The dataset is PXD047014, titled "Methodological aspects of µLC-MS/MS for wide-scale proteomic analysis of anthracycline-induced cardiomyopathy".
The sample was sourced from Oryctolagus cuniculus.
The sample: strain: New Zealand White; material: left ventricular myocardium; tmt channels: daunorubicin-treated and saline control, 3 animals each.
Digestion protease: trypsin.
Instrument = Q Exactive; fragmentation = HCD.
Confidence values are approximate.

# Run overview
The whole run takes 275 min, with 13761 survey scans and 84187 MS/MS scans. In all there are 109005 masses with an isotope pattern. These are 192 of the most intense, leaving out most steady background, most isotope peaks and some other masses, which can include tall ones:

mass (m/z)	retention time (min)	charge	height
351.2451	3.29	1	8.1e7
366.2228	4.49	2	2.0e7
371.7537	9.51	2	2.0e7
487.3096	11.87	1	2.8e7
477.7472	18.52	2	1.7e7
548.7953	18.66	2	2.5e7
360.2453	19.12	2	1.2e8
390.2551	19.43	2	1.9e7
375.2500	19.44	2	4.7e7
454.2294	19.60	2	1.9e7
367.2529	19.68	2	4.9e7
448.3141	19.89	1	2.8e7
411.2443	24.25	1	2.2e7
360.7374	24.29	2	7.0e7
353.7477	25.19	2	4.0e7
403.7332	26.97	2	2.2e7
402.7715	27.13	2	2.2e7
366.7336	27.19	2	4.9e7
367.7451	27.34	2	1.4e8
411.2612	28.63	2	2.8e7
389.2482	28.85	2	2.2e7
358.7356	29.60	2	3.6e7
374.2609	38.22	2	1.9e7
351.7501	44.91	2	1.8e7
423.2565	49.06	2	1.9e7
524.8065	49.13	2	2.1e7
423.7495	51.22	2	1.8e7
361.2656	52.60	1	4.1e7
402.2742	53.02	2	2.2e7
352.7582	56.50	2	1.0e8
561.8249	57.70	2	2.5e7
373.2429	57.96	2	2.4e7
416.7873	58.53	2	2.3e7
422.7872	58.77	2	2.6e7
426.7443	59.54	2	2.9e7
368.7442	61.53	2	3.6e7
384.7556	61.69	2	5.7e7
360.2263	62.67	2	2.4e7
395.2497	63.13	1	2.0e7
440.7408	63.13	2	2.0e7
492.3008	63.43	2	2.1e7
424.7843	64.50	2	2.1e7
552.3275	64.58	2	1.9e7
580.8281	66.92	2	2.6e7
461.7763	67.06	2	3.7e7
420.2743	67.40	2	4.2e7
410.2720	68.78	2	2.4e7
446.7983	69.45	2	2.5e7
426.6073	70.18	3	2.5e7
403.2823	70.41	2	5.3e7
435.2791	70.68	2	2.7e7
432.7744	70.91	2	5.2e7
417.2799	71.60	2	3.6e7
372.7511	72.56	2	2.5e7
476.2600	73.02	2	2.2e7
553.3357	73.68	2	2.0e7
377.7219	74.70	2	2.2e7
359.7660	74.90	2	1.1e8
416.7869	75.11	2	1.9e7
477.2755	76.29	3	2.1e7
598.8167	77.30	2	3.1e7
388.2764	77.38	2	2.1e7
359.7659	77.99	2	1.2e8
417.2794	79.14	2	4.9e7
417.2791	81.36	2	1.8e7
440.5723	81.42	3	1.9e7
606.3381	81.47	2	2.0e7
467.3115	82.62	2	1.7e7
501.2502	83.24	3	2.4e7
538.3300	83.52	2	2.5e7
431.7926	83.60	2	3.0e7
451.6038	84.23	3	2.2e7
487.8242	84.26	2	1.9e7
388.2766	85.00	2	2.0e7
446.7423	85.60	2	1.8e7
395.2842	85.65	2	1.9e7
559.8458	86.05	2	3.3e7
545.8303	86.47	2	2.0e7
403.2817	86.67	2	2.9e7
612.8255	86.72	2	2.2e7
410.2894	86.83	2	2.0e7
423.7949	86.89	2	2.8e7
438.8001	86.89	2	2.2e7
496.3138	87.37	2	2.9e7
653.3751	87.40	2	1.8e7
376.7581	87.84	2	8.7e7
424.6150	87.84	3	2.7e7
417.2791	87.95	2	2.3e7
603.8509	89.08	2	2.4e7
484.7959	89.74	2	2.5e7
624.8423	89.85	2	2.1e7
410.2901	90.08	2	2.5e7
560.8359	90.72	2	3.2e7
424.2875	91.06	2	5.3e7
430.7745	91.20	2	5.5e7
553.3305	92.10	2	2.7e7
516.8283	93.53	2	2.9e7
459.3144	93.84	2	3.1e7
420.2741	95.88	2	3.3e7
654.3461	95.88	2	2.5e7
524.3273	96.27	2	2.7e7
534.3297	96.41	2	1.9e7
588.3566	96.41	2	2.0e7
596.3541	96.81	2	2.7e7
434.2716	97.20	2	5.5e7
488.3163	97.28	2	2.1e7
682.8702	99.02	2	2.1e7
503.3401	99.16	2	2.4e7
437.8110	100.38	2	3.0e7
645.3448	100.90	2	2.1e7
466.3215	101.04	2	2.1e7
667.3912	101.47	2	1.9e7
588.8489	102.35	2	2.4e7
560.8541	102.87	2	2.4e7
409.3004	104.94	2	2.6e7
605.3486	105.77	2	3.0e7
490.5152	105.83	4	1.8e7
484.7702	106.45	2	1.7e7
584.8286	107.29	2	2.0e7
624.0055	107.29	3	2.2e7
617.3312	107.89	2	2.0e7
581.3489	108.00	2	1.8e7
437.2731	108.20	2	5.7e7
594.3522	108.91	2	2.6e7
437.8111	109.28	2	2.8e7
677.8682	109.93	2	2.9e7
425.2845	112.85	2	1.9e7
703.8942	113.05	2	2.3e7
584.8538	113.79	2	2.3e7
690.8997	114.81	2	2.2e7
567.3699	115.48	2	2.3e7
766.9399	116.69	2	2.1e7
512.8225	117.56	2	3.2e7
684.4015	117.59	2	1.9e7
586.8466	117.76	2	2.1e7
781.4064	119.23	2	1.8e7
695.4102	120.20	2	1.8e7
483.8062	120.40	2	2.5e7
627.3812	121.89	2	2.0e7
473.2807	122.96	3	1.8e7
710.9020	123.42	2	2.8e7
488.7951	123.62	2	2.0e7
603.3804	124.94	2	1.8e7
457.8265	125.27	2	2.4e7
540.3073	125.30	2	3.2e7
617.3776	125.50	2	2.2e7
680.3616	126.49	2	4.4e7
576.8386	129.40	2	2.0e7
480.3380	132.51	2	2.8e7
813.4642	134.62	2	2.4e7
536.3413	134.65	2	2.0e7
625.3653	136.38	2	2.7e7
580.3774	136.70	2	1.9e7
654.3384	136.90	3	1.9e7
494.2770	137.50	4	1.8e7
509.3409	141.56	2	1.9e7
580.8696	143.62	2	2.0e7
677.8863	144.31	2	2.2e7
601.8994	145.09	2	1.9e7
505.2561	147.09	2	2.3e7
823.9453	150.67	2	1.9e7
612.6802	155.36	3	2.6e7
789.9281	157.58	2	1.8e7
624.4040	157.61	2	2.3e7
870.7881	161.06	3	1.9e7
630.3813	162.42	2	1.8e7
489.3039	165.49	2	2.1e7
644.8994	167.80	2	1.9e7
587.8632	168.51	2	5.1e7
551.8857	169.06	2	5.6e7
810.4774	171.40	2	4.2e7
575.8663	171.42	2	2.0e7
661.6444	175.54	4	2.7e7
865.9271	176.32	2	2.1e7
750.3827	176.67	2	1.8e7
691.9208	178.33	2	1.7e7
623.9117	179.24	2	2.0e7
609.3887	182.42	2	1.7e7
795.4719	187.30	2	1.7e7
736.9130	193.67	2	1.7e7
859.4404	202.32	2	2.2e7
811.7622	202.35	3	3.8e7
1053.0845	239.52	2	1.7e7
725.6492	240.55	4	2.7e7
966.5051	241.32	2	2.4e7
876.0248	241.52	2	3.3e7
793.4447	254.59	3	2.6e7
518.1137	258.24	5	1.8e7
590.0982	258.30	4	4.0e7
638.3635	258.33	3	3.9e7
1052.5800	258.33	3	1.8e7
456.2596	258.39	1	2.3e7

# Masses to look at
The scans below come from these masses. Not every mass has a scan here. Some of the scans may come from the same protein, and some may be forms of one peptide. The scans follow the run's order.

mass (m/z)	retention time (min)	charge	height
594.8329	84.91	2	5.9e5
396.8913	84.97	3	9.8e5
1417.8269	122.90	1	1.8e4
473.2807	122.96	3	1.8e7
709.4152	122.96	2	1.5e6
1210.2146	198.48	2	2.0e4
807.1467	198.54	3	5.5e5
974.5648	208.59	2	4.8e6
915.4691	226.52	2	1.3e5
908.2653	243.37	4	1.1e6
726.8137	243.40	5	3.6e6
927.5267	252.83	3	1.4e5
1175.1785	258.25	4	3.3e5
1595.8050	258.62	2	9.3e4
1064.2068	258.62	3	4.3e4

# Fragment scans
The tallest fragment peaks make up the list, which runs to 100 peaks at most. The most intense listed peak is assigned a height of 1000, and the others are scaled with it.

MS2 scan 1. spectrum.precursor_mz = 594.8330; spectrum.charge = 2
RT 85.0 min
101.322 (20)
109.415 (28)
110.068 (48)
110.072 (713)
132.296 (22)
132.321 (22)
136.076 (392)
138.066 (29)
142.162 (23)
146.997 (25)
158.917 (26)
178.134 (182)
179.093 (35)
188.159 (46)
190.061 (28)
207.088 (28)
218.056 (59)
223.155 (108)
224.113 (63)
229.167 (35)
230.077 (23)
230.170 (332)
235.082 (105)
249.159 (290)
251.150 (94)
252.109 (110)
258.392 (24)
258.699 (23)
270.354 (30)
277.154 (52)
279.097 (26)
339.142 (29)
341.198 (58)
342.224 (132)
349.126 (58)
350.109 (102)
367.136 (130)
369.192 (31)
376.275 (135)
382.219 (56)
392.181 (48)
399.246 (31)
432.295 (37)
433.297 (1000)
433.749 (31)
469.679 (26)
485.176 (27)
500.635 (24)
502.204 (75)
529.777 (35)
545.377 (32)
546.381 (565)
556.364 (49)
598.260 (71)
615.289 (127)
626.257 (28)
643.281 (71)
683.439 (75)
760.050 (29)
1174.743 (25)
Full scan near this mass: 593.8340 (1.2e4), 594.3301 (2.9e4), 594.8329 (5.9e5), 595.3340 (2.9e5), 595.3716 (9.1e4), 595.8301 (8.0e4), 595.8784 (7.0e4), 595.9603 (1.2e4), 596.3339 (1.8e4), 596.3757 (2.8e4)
Marked peaks: 376.275 is y1, 433.297 is y2, 546.381 is y3, 683.439 is y4, 342.224 is y4^2, 399.246 is y5^2, 277.154 is b2, 392.181 is b3, 643.281 is b5, 529.777 is y7-NH3^2, 626.257 is b5-NH3, 249.159 is a2, 615.289 is a5, 223.155 is internal HL-CO, 224.113 is internal NH-CO, 230.077 is internal DN, 251.150 is internal HL, 252.109 is internal NH, 279.097 is internal YD, 367.136 is internal DNH, 110.072 is imm. H, 136.076 is imm. Y, 230.170 is tag ion
Candidates, best first:
1. LYDNHLGK[TMT6plex], 99%

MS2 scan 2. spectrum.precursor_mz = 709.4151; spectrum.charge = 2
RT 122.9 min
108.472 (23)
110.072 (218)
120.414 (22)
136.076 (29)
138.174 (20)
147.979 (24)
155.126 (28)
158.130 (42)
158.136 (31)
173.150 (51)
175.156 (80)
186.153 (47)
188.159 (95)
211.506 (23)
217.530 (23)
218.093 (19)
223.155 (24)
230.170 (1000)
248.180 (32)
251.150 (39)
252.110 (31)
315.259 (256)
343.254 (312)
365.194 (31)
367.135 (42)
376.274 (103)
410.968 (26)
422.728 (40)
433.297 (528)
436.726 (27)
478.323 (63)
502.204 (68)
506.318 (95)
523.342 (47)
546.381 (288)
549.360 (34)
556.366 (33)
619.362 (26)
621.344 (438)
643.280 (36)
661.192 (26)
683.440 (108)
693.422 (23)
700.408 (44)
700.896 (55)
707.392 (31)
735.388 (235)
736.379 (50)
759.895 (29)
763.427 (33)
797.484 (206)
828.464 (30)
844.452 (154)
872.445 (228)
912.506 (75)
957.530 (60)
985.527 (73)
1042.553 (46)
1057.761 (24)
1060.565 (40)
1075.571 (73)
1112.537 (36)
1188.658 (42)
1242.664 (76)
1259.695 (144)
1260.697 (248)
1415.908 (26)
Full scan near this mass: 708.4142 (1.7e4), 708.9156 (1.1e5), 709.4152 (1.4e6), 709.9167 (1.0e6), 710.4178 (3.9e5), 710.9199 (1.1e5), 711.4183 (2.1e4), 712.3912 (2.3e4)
Compared with scan 1, the neutral mass is about 229.16 Da heavier. Recurring here: scan 1's y1, y2, y3 and y4. Shifted by that mass: scan 1's b2 to 506.318, b3 to 621.344, b5 to 872.445.
Marked peaks: 376.274 is y1, 433.297 is y2, 546.381 is y3, 683.440 is y4, 797.484 is y5, 912.506 is y6, 1075.571 is y7, 343.254 is b1, 506.318 is b2, 621.344 is b3, 735.388 is b4, 872.445 is b5, 436.726 is b5^2, 985.527 is b6, 1042.553 is b7, 315.259 is a1, 478.323 is a2, 707.392 is a4, 844.452 is a5, 957.530 is a6, 700.408 is precursor-H2O^2, 700.896 is precursor-NH3^2, 223.155 is internal HL-CO, 251.150 is internal HL, 252.110 is internal NH, 365.194 is internal NHL, 367.135 is internal DNH, 110.072 is imm. H, 136.076 is imm. Y, 230.170 is tag ion
Candidates, best first:
1. [TMT6plex]-LYDNHLGK[TMT6plex], 99%

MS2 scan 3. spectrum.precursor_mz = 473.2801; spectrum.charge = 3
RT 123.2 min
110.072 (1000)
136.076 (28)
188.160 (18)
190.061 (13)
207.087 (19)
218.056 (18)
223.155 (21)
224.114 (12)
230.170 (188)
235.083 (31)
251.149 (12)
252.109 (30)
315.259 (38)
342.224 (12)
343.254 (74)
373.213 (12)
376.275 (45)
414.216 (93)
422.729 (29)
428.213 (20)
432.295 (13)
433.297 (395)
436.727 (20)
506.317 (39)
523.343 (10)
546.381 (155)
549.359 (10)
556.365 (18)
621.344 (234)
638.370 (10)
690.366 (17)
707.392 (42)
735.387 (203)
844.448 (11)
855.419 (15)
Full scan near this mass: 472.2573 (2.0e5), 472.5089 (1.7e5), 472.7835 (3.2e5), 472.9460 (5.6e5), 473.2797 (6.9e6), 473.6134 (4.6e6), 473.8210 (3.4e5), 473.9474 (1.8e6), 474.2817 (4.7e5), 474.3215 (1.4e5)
The same neutral mass as scan 2, in a different charge state and at about the same time. The peaks in common include that scan's b1, b2, b3, b4, b5^2, y1, y2 and y3.
Marked peaks: 376.275 is y1, 433.297 is y2, 546.381 is y3, 342.224 is y4^2, 343.254 is b1, 506.317 is b2, 621.344 is b3, 735.387 is b4, 436.727 is b5^2, 855.419 is b5-NH3, 428.213 is b5-NH3^2, 315.259 is a1, 707.392 is a4, 223.155 is internal HL-CO, 224.114 is internal NH-CO, 251.149 is internal HL, 252.109 is internal NH, 110.072 is imm. H, 136.076 is imm. Y, 230.170 is tag ion
Candidates, best first:
1. [TMT6plex]-LYDNHLGK[TMT6plex], 99%

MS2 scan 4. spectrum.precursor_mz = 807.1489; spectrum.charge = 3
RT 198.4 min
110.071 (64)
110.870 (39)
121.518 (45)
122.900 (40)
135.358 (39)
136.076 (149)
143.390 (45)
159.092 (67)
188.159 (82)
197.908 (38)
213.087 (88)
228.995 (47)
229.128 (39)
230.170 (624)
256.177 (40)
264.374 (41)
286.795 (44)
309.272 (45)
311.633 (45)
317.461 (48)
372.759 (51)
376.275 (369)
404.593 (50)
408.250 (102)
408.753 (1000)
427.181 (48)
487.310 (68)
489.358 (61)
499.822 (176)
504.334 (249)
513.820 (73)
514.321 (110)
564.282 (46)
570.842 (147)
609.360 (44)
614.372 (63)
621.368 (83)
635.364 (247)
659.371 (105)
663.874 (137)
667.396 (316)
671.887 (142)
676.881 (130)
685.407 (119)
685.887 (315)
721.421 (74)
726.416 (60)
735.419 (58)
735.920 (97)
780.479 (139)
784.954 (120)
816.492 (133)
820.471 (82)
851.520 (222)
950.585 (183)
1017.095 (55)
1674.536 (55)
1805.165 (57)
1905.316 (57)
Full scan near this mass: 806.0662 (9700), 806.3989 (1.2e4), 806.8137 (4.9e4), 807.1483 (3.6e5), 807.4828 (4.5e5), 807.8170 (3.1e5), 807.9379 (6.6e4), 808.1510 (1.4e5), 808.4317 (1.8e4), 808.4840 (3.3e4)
Marked peaks: 376.275 is y1, 504.334 is y2, 667.396 is y3, 780.479 is y4, 851.520 is y5, 950.585 is y6, 816.492 is b3, 408.753 is b3^2, 513.820 is b5^2, 570.842 is b6^2, 635.364 is b7^2, 685.887 is b8^2, 735.419 is b9^2, 784.954 is b10^2, 820.471 is b11^2, 487.310 is y2-NH3, 676.881 is b8-H2O^2, 726.416 is b9-H2O^2, 213.087 is internal DP, 136.076 is imm. Y, 230.170 is tag ion, 735.920 is b9^2 iso1
Candidates, best first:
1. [TMT6plex]-NK[TMT6plex]DPLNETVVALYQK[TMT6plex], 99%

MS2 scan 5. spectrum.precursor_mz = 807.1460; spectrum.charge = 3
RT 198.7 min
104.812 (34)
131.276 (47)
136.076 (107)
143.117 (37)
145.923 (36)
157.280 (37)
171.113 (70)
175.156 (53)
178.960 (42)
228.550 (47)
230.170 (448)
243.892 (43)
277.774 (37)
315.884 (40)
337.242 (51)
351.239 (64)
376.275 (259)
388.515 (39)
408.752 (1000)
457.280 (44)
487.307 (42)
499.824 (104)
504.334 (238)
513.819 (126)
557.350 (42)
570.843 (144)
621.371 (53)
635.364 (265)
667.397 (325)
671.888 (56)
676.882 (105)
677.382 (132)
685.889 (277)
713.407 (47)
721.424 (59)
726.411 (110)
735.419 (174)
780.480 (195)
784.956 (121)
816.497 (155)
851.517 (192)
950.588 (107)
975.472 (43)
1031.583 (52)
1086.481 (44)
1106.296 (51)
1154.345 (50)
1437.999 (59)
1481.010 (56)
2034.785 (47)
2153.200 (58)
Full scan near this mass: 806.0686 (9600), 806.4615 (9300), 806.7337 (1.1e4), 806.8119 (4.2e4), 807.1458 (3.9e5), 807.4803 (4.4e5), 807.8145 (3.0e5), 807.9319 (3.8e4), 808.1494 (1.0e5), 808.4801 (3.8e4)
The same precursor as scan 4 and at about the same time. Recurring here: that scan's b9^2, b10^2, y1, y2, y3, y4, y5 and y6.
Marked peaks: 376.275 is y1, 504.334 is y2, 667.397 is y3, 780.480 is y4, 851.517 is y5, 950.588 is y6, 351.239 is b2^2, 816.497 is b3, 408.752 is b3^2, 457.280 is b4^2, 513.819 is b5^2, 570.843 is b6^2, 635.364 is b7^2, 685.889 is b8^2, 735.419 is b9^2, 784.956 is b10^2, 487.307 is y2-NH3, 676.882 is b8-H2O^2, 726.411 is b9-H2O^2, 143.117 is internal VA-CO, 171.113 is internal VA, 136.076 is imm. Y, 230.170 is tag ion, 677.382 is b8-H2O^2 iso1
Candidates, best first:
1. [TMT6plex]-NK[TMT6plex]DPLNETVVALYQK[TMT6plex], 99%

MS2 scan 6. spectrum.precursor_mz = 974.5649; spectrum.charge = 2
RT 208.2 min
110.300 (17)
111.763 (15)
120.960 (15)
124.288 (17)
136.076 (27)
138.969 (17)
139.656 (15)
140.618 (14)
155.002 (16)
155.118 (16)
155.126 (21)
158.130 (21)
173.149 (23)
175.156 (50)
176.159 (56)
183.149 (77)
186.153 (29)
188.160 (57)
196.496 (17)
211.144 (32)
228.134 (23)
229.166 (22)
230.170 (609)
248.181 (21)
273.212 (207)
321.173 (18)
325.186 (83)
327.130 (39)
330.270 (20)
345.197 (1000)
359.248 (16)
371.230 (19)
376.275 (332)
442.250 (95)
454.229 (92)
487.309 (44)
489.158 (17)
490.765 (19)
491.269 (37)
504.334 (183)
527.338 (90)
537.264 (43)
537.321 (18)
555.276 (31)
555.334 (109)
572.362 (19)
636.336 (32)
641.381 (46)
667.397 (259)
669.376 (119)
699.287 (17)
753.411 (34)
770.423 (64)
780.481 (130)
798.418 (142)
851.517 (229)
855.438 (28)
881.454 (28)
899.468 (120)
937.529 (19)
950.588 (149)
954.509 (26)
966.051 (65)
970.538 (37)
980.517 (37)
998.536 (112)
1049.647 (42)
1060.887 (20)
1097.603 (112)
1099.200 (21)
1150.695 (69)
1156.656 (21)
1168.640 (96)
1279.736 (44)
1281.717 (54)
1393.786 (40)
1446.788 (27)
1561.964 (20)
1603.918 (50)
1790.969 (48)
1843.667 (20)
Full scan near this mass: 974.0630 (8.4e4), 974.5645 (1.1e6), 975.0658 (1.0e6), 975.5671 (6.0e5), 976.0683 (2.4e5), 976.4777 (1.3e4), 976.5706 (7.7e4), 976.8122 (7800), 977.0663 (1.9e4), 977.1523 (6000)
Compared with scan 5, this peptide measures about 471.30 Da lighter. Shared peaks include that scan's y1, y2, y3, y4, y5 and y6. Moved by the same mass: scan 5's b3 to 345.197 (b1 here).
Marked peaks: 376.275 is y1, 504.334 is y2, 667.397 is y3, 780.481 is y4, 851.517 is y5, 950.588 is y6, 1049.647 is y7, 1150.695 is y8, 1279.736 is y9, 1393.786 is y10, 1603.918 is y12, 345.197 is b1, 442.250 is b2, 555.334 is b3, 669.376 is b4, 798.418 is b5, 899.468 is b6, 998.536 is b7, 1097.603 is b8, 1168.640 is b9, 1281.717 is b10, 359.248 is y1-NH3, 487.309 is y2-NH3, 537.321 is b3-H2O, 881.454 is b6-H2O, 980.517 is b7-H2O, 527.338 is a3, 641.381 is a4, 770.423 is a5, 970.538 is a7, 966.051 is precursor-NH3^2, 183.149 is internal PL-CO, 211.144 is internal PL, 228.134 is internal LN, 325.186 is internal PLN, 371.230 is internal TVVA, 454.229 is internal PLNE, 555.276 is internal PLNET, 136.076 is imm. Y, 230.170 is tag ion
Candidates, best first:
1. [TMT6plex]-DPLNETVVALYQK[TMT6plex], 99%

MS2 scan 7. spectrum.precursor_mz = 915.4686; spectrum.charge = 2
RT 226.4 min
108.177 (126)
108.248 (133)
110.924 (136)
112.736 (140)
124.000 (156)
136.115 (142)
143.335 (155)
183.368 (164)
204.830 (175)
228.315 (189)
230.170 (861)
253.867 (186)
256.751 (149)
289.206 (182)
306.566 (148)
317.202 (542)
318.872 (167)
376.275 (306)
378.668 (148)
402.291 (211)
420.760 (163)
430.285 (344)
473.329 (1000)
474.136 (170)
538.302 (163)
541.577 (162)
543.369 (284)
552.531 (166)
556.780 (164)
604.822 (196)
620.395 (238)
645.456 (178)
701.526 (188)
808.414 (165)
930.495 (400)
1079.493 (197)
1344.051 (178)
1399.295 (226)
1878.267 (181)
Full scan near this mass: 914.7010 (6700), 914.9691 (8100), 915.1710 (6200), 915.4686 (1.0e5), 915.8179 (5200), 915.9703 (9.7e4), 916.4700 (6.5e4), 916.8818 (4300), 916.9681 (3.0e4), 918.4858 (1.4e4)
Marked peaks: 376.275 is y1, 473.329 is y2, 620.395 is y3, 317.202 is b1, 430.285 is b2, 543.369 is b3, 930.495 is b6, 1079.493 is b7, 289.206 is a1, 402.291 is a2, 230.170 is tag ion
Candidates, best first:
1. [TMT6plex]-SILEEEC[Methylthio]MFPK[TMT6plex], 99%

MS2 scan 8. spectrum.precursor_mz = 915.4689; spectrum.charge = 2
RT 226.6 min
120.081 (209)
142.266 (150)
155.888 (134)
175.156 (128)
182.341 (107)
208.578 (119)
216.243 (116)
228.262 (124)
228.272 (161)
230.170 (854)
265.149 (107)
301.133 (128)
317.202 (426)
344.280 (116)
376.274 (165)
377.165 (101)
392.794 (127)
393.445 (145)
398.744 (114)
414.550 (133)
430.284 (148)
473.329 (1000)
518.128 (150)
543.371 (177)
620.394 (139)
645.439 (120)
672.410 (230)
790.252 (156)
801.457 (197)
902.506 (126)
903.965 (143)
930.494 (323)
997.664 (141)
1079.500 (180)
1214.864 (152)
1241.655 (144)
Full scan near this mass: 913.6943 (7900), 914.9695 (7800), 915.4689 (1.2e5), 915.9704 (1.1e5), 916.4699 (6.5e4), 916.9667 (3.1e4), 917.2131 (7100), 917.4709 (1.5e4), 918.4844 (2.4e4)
Same precursor as scan 7 and at about the same time. Recurring here: scan 7's b1, b2, b3, b6, b7, y1, y2 and y3.
Marked peaks: 376.274 is y1, 473.329 is y2, 620.394 is y3, 317.202 is b1, 430.284 is b2, 543.371 is b3, 672.410 is b4, 801.457 is b5, 930.494 is b6, 1079.500 is b7, 902.506 is a6, 120.081 is imm. F, 230.170 is tag ion
Candidates, best first:
1. [TMT6plex]-SILEEEC[Methylthio]MFPK[TMT6plex], 99%

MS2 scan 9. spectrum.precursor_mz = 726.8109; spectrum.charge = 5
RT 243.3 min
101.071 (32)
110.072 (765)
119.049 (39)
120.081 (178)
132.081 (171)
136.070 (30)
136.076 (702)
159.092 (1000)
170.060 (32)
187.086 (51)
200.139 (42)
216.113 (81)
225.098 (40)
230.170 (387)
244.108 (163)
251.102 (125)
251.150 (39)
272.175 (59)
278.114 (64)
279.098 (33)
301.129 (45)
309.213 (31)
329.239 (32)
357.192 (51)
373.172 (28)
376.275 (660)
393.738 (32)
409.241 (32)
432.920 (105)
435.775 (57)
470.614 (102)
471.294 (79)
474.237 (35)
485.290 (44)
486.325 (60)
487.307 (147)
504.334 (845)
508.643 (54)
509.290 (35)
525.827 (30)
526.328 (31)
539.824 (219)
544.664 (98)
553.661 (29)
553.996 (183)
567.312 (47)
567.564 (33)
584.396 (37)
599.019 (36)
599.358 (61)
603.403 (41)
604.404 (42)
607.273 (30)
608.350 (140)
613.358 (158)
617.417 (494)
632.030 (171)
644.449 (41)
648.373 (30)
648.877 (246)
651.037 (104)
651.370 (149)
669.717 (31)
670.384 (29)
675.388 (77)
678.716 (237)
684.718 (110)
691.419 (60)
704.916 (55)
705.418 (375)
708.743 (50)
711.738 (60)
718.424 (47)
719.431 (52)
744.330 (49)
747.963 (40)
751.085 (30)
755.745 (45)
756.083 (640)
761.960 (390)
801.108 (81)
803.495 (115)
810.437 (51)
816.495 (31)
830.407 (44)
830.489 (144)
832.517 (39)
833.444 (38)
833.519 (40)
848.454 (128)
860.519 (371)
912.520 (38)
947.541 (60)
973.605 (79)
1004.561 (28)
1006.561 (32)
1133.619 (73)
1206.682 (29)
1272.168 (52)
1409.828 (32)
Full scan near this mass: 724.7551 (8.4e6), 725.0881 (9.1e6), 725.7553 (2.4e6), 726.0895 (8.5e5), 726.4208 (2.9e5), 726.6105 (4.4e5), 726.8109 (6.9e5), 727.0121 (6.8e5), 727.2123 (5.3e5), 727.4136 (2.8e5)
Marked peaks: 376.275 is y1, 504.334 is y2, 617.417 is y3, 309.213 is y3^2, 803.495 is y4, 860.519 is y5, 973.605 is y6, 487.307 is y6^2, 644.449 is b2, 435.775 is b4^2, 471.294 is b5^2, 539.824 is b6^2, 613.358 is b7^2, 409.241 is b7^3, 648.877 is b8^2, 432.920 is b8^3, 1409.828 is b9, 705.418 is b9^2, 470.614 is b9^3, 761.960 is b10^2, 830.489 is b11^2, 553.996 is b11^3, 608.350 is b12^3, 947.541 is b13^2, 632.030 is b13^3, 651.037 is b14^3, 684.718 is b15^3, 1133.619 is b17^2, 756.083 is b17^3, 810.437 is b18^3, 1272.168 is b19^2, 848.454 is b19^3, 486.325 is y2-H2O, 393.738 is y4-NH3^2, 216.113 is internal GW-CO, 244.108 is internal GW, 251.102 is internal DY-CO, 251.150 is internal IH, 278.114 is internal YN, 279.098 is internal DY, 301.129 is internal HY, 357.192 is internal LGW, 373.172 is internal GTVD, 101.071 is imm. Q, 110.072 is imm. H, 120.081 is imm. F, 136.076 is imm. Y, 159.092 is imm. W, 230.170 is tag ion, 651.370 is b14^3 iso1
Candidates, best first:
1. [TMT6plex]-GK[TMT6plex]PEAHFALIHYAGTVDYNILGWLQK[TMT6plex] via the M+1 peak, 80%
2. [TMT6plex]-GK[TMT6plex]PEAHFALIHYAGTVDYN[Deamidated]ILGWLQK[TMT6plex], 20%
A deamidated peptide is hard to tell from a heavier isotope of the unmodified one.

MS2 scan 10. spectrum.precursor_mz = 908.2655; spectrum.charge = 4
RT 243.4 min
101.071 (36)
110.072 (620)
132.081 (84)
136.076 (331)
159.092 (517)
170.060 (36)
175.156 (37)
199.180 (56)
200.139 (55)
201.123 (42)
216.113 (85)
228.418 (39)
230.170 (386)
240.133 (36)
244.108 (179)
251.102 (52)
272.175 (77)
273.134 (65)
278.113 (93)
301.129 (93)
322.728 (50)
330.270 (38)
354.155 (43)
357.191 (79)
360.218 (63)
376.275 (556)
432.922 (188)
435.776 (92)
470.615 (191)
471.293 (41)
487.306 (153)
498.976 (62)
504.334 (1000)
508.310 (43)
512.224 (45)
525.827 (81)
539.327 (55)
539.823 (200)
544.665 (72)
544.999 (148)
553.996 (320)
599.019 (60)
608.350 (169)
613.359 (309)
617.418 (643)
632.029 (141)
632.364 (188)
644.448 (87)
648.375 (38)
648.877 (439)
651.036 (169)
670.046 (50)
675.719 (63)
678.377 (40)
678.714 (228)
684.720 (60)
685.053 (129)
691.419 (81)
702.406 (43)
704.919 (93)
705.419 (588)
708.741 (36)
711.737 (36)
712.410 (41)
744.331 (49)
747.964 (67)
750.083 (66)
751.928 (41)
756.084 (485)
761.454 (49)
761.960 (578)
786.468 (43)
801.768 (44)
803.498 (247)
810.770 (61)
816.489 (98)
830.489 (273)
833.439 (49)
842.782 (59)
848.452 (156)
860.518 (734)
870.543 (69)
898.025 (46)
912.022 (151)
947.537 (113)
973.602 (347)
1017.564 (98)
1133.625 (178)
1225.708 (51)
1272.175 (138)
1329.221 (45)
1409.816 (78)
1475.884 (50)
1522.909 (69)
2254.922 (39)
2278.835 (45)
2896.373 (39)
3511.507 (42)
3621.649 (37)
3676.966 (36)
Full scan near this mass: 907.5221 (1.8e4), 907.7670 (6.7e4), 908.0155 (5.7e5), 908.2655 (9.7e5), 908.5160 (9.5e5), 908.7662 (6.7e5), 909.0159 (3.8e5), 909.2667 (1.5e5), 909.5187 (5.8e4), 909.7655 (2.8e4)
Marked peaks: 376.275 is y1, 504.334 is y2, 617.418 is y3, 803.498 is y4, 860.518 is y5, 973.602 is y6, 487.306 is y6^2, 644.448 is b2, 322.728 is b2^2, 870.543 is b4, 435.776 is b4^2, 471.293 is b5^2, 539.823 is b6^2, 360.218 is b6^3, 1225.708 is b7, 613.359 is b7^2, 648.877 is b8^2, 432.922 is b8^3, 705.419 is b9^2, 470.615 is b9^3, 1522.909 is b10, 761.960 is b10^2, 508.310 is b10^3, 830.489 is b11^2, 553.996 is b11^3, 912.022 is b12^2, 608.350 is b12^3, 947.537 is b13^2, 632.029 is b13^3, 651.036 is b14^3, 684.720 is b15^3, 1133.625 is b17^2, 756.084 is b17^3, 1272.175 is b19^2, 848.452 is b19^3, 786.468 is y4-NH3, 1017.564 is b15-H2O^2, 201.123 is internal TV, 216.113 is internal GW-CO, 244.108 is internal GW, 273.134 is internal HY-CO, 278.113 is internal YN, 301.129 is internal HY, 357.191 is internal LGW, 101.071 is imm. Q, 110.072 is imm. H, 136.076 is imm. Y, 159.092 is imm. W, 230.170 is tag ion, 632.364 is b13^3 iso1, 685.053 is b15^3 iso1
Candidates, best first:
1. [TMT6plex]-GK[TMT6plex]PEAHFALIHYAGTVDYNILGWLQK[TMT6plex] via the M+1 peak, 99%

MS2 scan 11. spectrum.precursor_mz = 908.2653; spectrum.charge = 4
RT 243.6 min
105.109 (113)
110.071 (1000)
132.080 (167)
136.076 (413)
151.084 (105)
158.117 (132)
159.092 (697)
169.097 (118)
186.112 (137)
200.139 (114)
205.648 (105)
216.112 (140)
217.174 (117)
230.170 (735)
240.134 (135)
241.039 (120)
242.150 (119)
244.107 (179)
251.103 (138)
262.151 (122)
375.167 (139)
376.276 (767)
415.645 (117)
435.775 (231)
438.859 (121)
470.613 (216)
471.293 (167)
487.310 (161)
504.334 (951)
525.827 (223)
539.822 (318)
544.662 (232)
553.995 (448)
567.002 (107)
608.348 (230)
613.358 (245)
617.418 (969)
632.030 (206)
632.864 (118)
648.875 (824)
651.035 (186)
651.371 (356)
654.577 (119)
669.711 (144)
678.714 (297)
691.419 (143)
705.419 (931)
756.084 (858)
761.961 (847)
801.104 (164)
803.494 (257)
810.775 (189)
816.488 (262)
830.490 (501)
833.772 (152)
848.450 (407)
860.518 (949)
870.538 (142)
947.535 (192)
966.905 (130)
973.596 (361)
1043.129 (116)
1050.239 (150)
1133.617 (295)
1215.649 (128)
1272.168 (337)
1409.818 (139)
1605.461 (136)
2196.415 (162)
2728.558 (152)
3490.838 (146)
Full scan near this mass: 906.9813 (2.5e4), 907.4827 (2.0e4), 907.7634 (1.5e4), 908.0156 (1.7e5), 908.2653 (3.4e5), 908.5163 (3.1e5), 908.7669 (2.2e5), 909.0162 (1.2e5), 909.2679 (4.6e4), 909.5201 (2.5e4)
Marked peaks: 376.276 is y1, 504.334 is y2, 617.418 is y3, 803.494 is y4, 860.518 is y5, 973.596 is y6, 487.310 is y6^2, 870.538 is b4, 435.775 is b4^2, 471.293 is b5^2, 539.822 is b6^2, 613.358 is b7^2, 648.875 is b8^2, 1409.818 is b9, 705.419 is b9^2, 470.613 is b9^3, 761.961 is b10^2, 830.490 is b11^2, 553.995 is b11^3, 608.348 is b12^3, 947.535 is b13^2, 632.030 is b13^3, 651.035 is b14^3, 1133.617 is b17^2, 756.084 is b17^3, 1272.168 is b19^2, 848.450 is b19^3, 216.112 is internal GW-CO, 242.150 is internal LQ, 244.107 is internal GW, 110.071 is imm. H, 136.076 is imm. Y, 159.092 is imm. W, 230.170 is tag ion, 651.371 is b14^3 iso1
Candidates, best first:
1. [TMT6plex]-GK[TMT6plex]PEAHFALIHYAGTVDYNILGWLQK[TMT6plex] via the M+1 peak, 99%

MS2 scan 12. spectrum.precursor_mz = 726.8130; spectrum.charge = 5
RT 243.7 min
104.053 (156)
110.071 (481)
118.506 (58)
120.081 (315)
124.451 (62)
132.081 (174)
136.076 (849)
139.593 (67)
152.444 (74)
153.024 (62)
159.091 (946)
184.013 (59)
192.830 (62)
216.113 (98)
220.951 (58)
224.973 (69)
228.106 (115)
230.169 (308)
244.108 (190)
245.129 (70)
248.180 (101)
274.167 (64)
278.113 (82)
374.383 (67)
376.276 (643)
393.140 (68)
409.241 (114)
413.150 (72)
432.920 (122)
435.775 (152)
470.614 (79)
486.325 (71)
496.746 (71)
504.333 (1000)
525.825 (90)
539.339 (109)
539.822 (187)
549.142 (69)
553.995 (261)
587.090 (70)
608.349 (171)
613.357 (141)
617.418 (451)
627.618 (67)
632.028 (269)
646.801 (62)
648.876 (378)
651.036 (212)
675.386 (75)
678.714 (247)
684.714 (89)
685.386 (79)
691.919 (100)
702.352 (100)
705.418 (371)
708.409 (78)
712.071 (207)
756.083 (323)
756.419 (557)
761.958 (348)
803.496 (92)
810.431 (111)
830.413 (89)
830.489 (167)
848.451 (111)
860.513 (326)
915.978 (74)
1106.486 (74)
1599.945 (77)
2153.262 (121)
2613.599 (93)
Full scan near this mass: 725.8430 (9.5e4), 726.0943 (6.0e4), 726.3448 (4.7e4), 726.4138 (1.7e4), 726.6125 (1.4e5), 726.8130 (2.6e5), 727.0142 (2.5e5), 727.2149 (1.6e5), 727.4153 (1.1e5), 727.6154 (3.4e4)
Marked peaks: 376.276 is y1, 504.333 is y2, 617.418 is y3, 803.496 is y4, 860.513 is y5, 435.775 is b4^2, 539.822 is b6^2, 613.357 is b7^2, 409.241 is b7^3, 648.876 is b8^2, 432.920 is b8^3, 705.418 is b9^2, 470.614 is b9^3, 761.958 is b10^2, 830.489 is b11^2, 553.995 is b11^3, 608.349 is b12^3, 632.028 is b13^3, 651.036 is b14^3, 684.714 is b15^3, 756.083 is b17^3, 810.431 is b18^3, 848.451 is b19^3, 486.325 is y2-H2O, 216.113 is internal GW-CO, 244.108 is internal GW, 278.113 is internal YN, 393.140 is internal DYN, 110.071 is imm. H, 120.081 is imm. F, 136.076 is imm. Y, 159.091 is imm. W, 230.169 is tag ion, 756.419 is b17^3 iso1
Candidates, best first:
1. [TMT6plex]-GK[TMT6plex]PEAHFALIHYAGTVDYNILGWLQK[TMT6plex] via the M+1 peak, 98%

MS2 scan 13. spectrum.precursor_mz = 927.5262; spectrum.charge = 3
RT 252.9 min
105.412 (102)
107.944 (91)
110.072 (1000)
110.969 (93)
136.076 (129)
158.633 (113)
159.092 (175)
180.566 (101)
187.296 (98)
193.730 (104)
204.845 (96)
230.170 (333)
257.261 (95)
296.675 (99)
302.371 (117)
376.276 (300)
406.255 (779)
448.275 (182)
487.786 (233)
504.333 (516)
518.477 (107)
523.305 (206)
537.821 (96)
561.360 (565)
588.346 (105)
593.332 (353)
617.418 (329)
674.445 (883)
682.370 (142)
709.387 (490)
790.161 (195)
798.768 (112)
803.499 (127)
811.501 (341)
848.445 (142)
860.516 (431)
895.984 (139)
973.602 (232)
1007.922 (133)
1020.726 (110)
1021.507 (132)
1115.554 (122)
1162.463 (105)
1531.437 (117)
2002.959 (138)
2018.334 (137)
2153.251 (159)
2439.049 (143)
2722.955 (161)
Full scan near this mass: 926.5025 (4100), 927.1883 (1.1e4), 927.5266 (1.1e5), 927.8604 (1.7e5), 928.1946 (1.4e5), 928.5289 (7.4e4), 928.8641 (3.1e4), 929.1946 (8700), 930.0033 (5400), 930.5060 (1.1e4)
Marked peaks: 376.276 is y1, 504.333 is y2, 617.418 is y3, 803.499 is y4, 860.516 is y5, 973.602 is y6, 448.275 is b2, 561.360 is b3, 674.445 is b4, 811.501 is b5, 406.255 is b5^2, 487.786 is b6^2, 523.305 is b7^2, 709.387 is b11^2, 593.332 is b9-H2O^2, 110.072 is imm. H, 136.076 is imm. Y, 159.092 is imm. W, 230.170 is tag ion
Candidates, best first:
1. [TMT6plex]-FALIHYAGTVDYNILGWLQK[TMT6plex], 99%

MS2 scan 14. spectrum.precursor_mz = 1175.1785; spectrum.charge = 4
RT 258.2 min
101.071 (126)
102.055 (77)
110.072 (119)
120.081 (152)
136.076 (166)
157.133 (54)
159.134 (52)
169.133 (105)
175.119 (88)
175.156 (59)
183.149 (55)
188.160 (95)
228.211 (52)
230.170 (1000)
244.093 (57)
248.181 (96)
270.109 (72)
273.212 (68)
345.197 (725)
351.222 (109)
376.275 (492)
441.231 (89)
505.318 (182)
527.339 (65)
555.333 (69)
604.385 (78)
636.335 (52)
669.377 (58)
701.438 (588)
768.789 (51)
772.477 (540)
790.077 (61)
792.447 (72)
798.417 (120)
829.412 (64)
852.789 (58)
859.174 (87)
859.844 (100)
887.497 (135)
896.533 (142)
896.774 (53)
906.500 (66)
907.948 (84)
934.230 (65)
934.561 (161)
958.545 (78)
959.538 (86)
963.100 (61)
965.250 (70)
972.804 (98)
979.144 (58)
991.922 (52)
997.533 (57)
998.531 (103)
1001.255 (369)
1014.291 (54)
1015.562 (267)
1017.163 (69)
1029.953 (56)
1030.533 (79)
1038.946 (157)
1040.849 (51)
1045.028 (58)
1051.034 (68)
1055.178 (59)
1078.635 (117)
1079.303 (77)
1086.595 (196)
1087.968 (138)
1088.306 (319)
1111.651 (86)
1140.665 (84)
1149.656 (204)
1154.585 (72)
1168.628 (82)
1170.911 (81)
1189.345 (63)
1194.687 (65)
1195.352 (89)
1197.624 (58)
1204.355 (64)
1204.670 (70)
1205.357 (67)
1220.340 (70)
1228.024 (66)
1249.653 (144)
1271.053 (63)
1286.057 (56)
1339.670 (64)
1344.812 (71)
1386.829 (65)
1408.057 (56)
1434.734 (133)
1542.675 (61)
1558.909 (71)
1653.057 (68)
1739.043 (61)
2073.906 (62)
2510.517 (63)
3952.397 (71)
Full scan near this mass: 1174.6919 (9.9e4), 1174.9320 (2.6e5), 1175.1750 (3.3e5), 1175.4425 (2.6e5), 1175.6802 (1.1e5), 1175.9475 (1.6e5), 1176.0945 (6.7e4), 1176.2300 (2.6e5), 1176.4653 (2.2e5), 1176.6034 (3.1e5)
Marked peaks: 376.275 is y1, 505.318 is y2, 604.385 is y3, 701.438 is y4, 351.222 is y4^2, 772.477 is y5, 887.497 is y6, 958.545 is y7, 1015.562 is y8, 1086.595 is y9, 1249.653 is y10, 1434.734 is y12, 345.197 is b1, 555.333 is b3, 669.377 is b4, 798.417 is b5, 998.531 is b7, 1168.628 is b9, 896.533 is b18^3, 934.230 is b19^3, 1001.255 is b21^3, 1038.946 is b22^3, 1087.968 is b23^3, 1111.651 is b24^3, 1149.656 is b25^3, 527.339 is a3, 244.093 is internal NE, 101.071 is imm. Q, 102.055 is imm. E, 120.081 is imm. F, 136.076 is imm. Y, 230.170 is tag ion, 934.561 is b19^3 iso1, 1088.306 is b23^3 iso1
Candidates, best first:
1. [TMT6plex]-DPLNETVVALYQK[TMT6plex]SSLK[TMT6plex]LLSNLFANYAGADAPVEK[TMT6plex] via the M+2 peak, 80%
2. [TMT6plex]-DPLNETVVALYQK[TMT6plex]SSLK[TMT6plex]LLSN[Deamidated]LFANYAGADAPVEK[TMT6plex] via the M+1 peak, 5%
A deamidated peptide is hard to tell from a heavier isotope of the unmodified one.

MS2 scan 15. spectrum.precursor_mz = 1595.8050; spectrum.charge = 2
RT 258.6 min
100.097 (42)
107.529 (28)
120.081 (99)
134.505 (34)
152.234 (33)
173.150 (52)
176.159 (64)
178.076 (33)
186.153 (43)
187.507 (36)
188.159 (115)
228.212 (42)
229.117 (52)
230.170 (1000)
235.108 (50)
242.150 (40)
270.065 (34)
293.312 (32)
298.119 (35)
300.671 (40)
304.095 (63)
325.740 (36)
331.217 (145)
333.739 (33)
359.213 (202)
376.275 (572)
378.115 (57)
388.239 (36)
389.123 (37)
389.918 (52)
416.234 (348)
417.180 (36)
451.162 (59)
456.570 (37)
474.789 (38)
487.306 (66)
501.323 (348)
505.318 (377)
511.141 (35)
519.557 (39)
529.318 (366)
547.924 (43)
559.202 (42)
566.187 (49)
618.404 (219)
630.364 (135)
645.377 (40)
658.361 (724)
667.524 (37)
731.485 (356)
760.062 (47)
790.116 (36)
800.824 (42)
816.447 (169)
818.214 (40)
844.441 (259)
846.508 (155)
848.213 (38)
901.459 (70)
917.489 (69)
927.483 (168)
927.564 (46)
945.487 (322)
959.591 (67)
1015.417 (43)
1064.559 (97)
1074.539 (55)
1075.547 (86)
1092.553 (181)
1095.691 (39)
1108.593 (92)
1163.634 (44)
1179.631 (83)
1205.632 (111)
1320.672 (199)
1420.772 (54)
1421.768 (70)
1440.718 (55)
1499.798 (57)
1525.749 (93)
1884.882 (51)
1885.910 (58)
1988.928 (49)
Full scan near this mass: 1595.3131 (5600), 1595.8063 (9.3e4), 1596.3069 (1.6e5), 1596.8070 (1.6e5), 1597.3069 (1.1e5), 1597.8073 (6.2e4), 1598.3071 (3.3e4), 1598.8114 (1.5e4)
Marked peaks: 376.275 is y1, 505.318 is y2, 618.404 is y3, 731.485 is y4, 846.508 is y5, 959.591 is y6, 1108.593 is y7, 1179.631 is y8, 1420.772 is y10, 359.213 is b1, 416.234 is b2, 529.318 is b3, 658.361 is b4, 844.441 is b5, 945.487 is b6, 1092.553 is b7, 1205.632 is b8, 1320.672 is b9, 487.306 is y2-H2O, 927.483 is b6-H2O, 1074.539 is b7-H2O, 331.217 is a1, 388.239 is a2, 501.323 is a3, 630.364 is a4, 816.447 is a5, 917.489 is a6, 1064.559 is a7, 229.117 is internal ID, 242.150 is internal LQ, 304.095 is internal GMD, 378.115 is internal C[Methylthio]ID, 417.180 is internal EWT, 451.162 is internal DFGM, 120.081 is imm. F, 230.170 is tag ion, 1421.768 is y10 iso1
Candidates, best first:
1. [TMT6plex]-EGIEWTFIDFGMDLQAC[Methylthio]IDLIEK[TMT6plex], 99%

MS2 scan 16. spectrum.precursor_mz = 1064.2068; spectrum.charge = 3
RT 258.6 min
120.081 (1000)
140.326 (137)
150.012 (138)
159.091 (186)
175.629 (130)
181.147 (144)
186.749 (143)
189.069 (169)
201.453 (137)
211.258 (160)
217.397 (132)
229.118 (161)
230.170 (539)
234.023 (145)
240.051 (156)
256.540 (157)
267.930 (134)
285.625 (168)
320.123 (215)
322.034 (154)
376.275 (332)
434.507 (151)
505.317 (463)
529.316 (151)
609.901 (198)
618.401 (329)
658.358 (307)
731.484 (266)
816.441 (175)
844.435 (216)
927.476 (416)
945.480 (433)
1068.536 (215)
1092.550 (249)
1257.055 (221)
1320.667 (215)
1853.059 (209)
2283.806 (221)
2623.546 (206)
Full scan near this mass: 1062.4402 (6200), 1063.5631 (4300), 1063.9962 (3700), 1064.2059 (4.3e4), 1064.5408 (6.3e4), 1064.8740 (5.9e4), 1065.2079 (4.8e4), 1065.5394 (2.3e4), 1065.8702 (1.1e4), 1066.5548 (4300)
Same neutral mass as scan 15, in a different charge state and at about the same time. Recurring here: that scan's b5, b6, b7, b9, y1, y2, y3 and y4.
Marked peaks: 376.275 is y1, 505.317 is y2, 618.401 is y3, 731.484 is y4, 529.316 is b3, 658.358 is b4, 844.435 is b5, 945.480 is b6, 1092.550 is b7, 1320.667 is b9, 927.476 is b6-H2O, 816.441 is a5, 189.069 is internal GM, 229.118 is internal ID, 320.123 is internal DFG, 120.081 is imm. F, 159.091 is imm. W, 230.170 is tag ion
Candidates, best first:
1. [TMT6plex]-EGIEWTFIDFGMDLQAC[Methylthio]IDLIEK[TMT6plex], 90%

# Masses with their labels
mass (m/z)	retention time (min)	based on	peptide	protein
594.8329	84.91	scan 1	LYDNHLGK[TMT6plex]	MYH7
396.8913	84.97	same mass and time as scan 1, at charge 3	LYDNHLGK[TMT6plex]	MYH7
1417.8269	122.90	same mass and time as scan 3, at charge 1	[TMT6plex]-LYDNHLGK[TMT6plex]	MYH7
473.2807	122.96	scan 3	[TMT6plex]-LYDNHLGK[TMT6plex]	MYH7
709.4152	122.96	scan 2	[TMT6plex]-LYDNHLGK[TMT6plex]	MYH7
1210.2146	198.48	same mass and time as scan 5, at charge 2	[TMT6plex]-NK[TMT6plex]DPLNETVVALYQK[TMT6plex]	MYH7
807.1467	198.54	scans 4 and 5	[TMT6plex]-NK[TMT6plex]DPLNETVVALYQK[TMT6plex]	MYH7
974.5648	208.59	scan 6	[TMT6plex]-DPLNETVVALYQK[TMT6plex]	MYH7
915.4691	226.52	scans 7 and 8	[TMT6plex]-SILEEEC[Methylthio]MFPK[TMT6plex]	MYH7 (or a close relative)
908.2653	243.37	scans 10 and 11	[TMT6plex]-GK[TMT6plex]PEAHFALIHYAGTVDYNILGWLQK[TMT6plex] via the M+1 peak	MYH7
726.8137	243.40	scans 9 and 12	[TMT6plex]-GK[TMT6plex]PEAHFALIHYAGTVDYNILGWLQK[TMT6plex] via the M+1 peak	MYH7
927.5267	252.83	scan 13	[TMT6plex]-FALIHYAGTVDYNILGWLQK[TMT6plex]	MYH7
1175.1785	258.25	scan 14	[TMT6plex]-DPLNETVVALYQK[TMT6plex]SSLK[TMT6plex]LLSNLFANYAGADAPVEK[TMT6plex] via the M+2 peak (uncertain)	MYH7
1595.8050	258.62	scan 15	[TMT6plex]-EGIEWTFIDFGMDLQAC[Methylthio]IDLIEK[TMT6plex]	MYH7
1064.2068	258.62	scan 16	[TMT6plex]-EGIEWTFIDFGMDLQAC[Methylthio]IDLIEK[TMT6plex]	MYH7

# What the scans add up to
- Scans 1, 2, 3, 4, 5, 6, 7, 8, 9, 10, 11, 12, 13, 14, 15 and 16: 8 peptides of Myosin-7 (MYH7, G1TW48). These scans cover residues 504-526, 532-542, 552-559 and 571-633 of its 1935 residues. 1 of the peptides could also come from a close relative.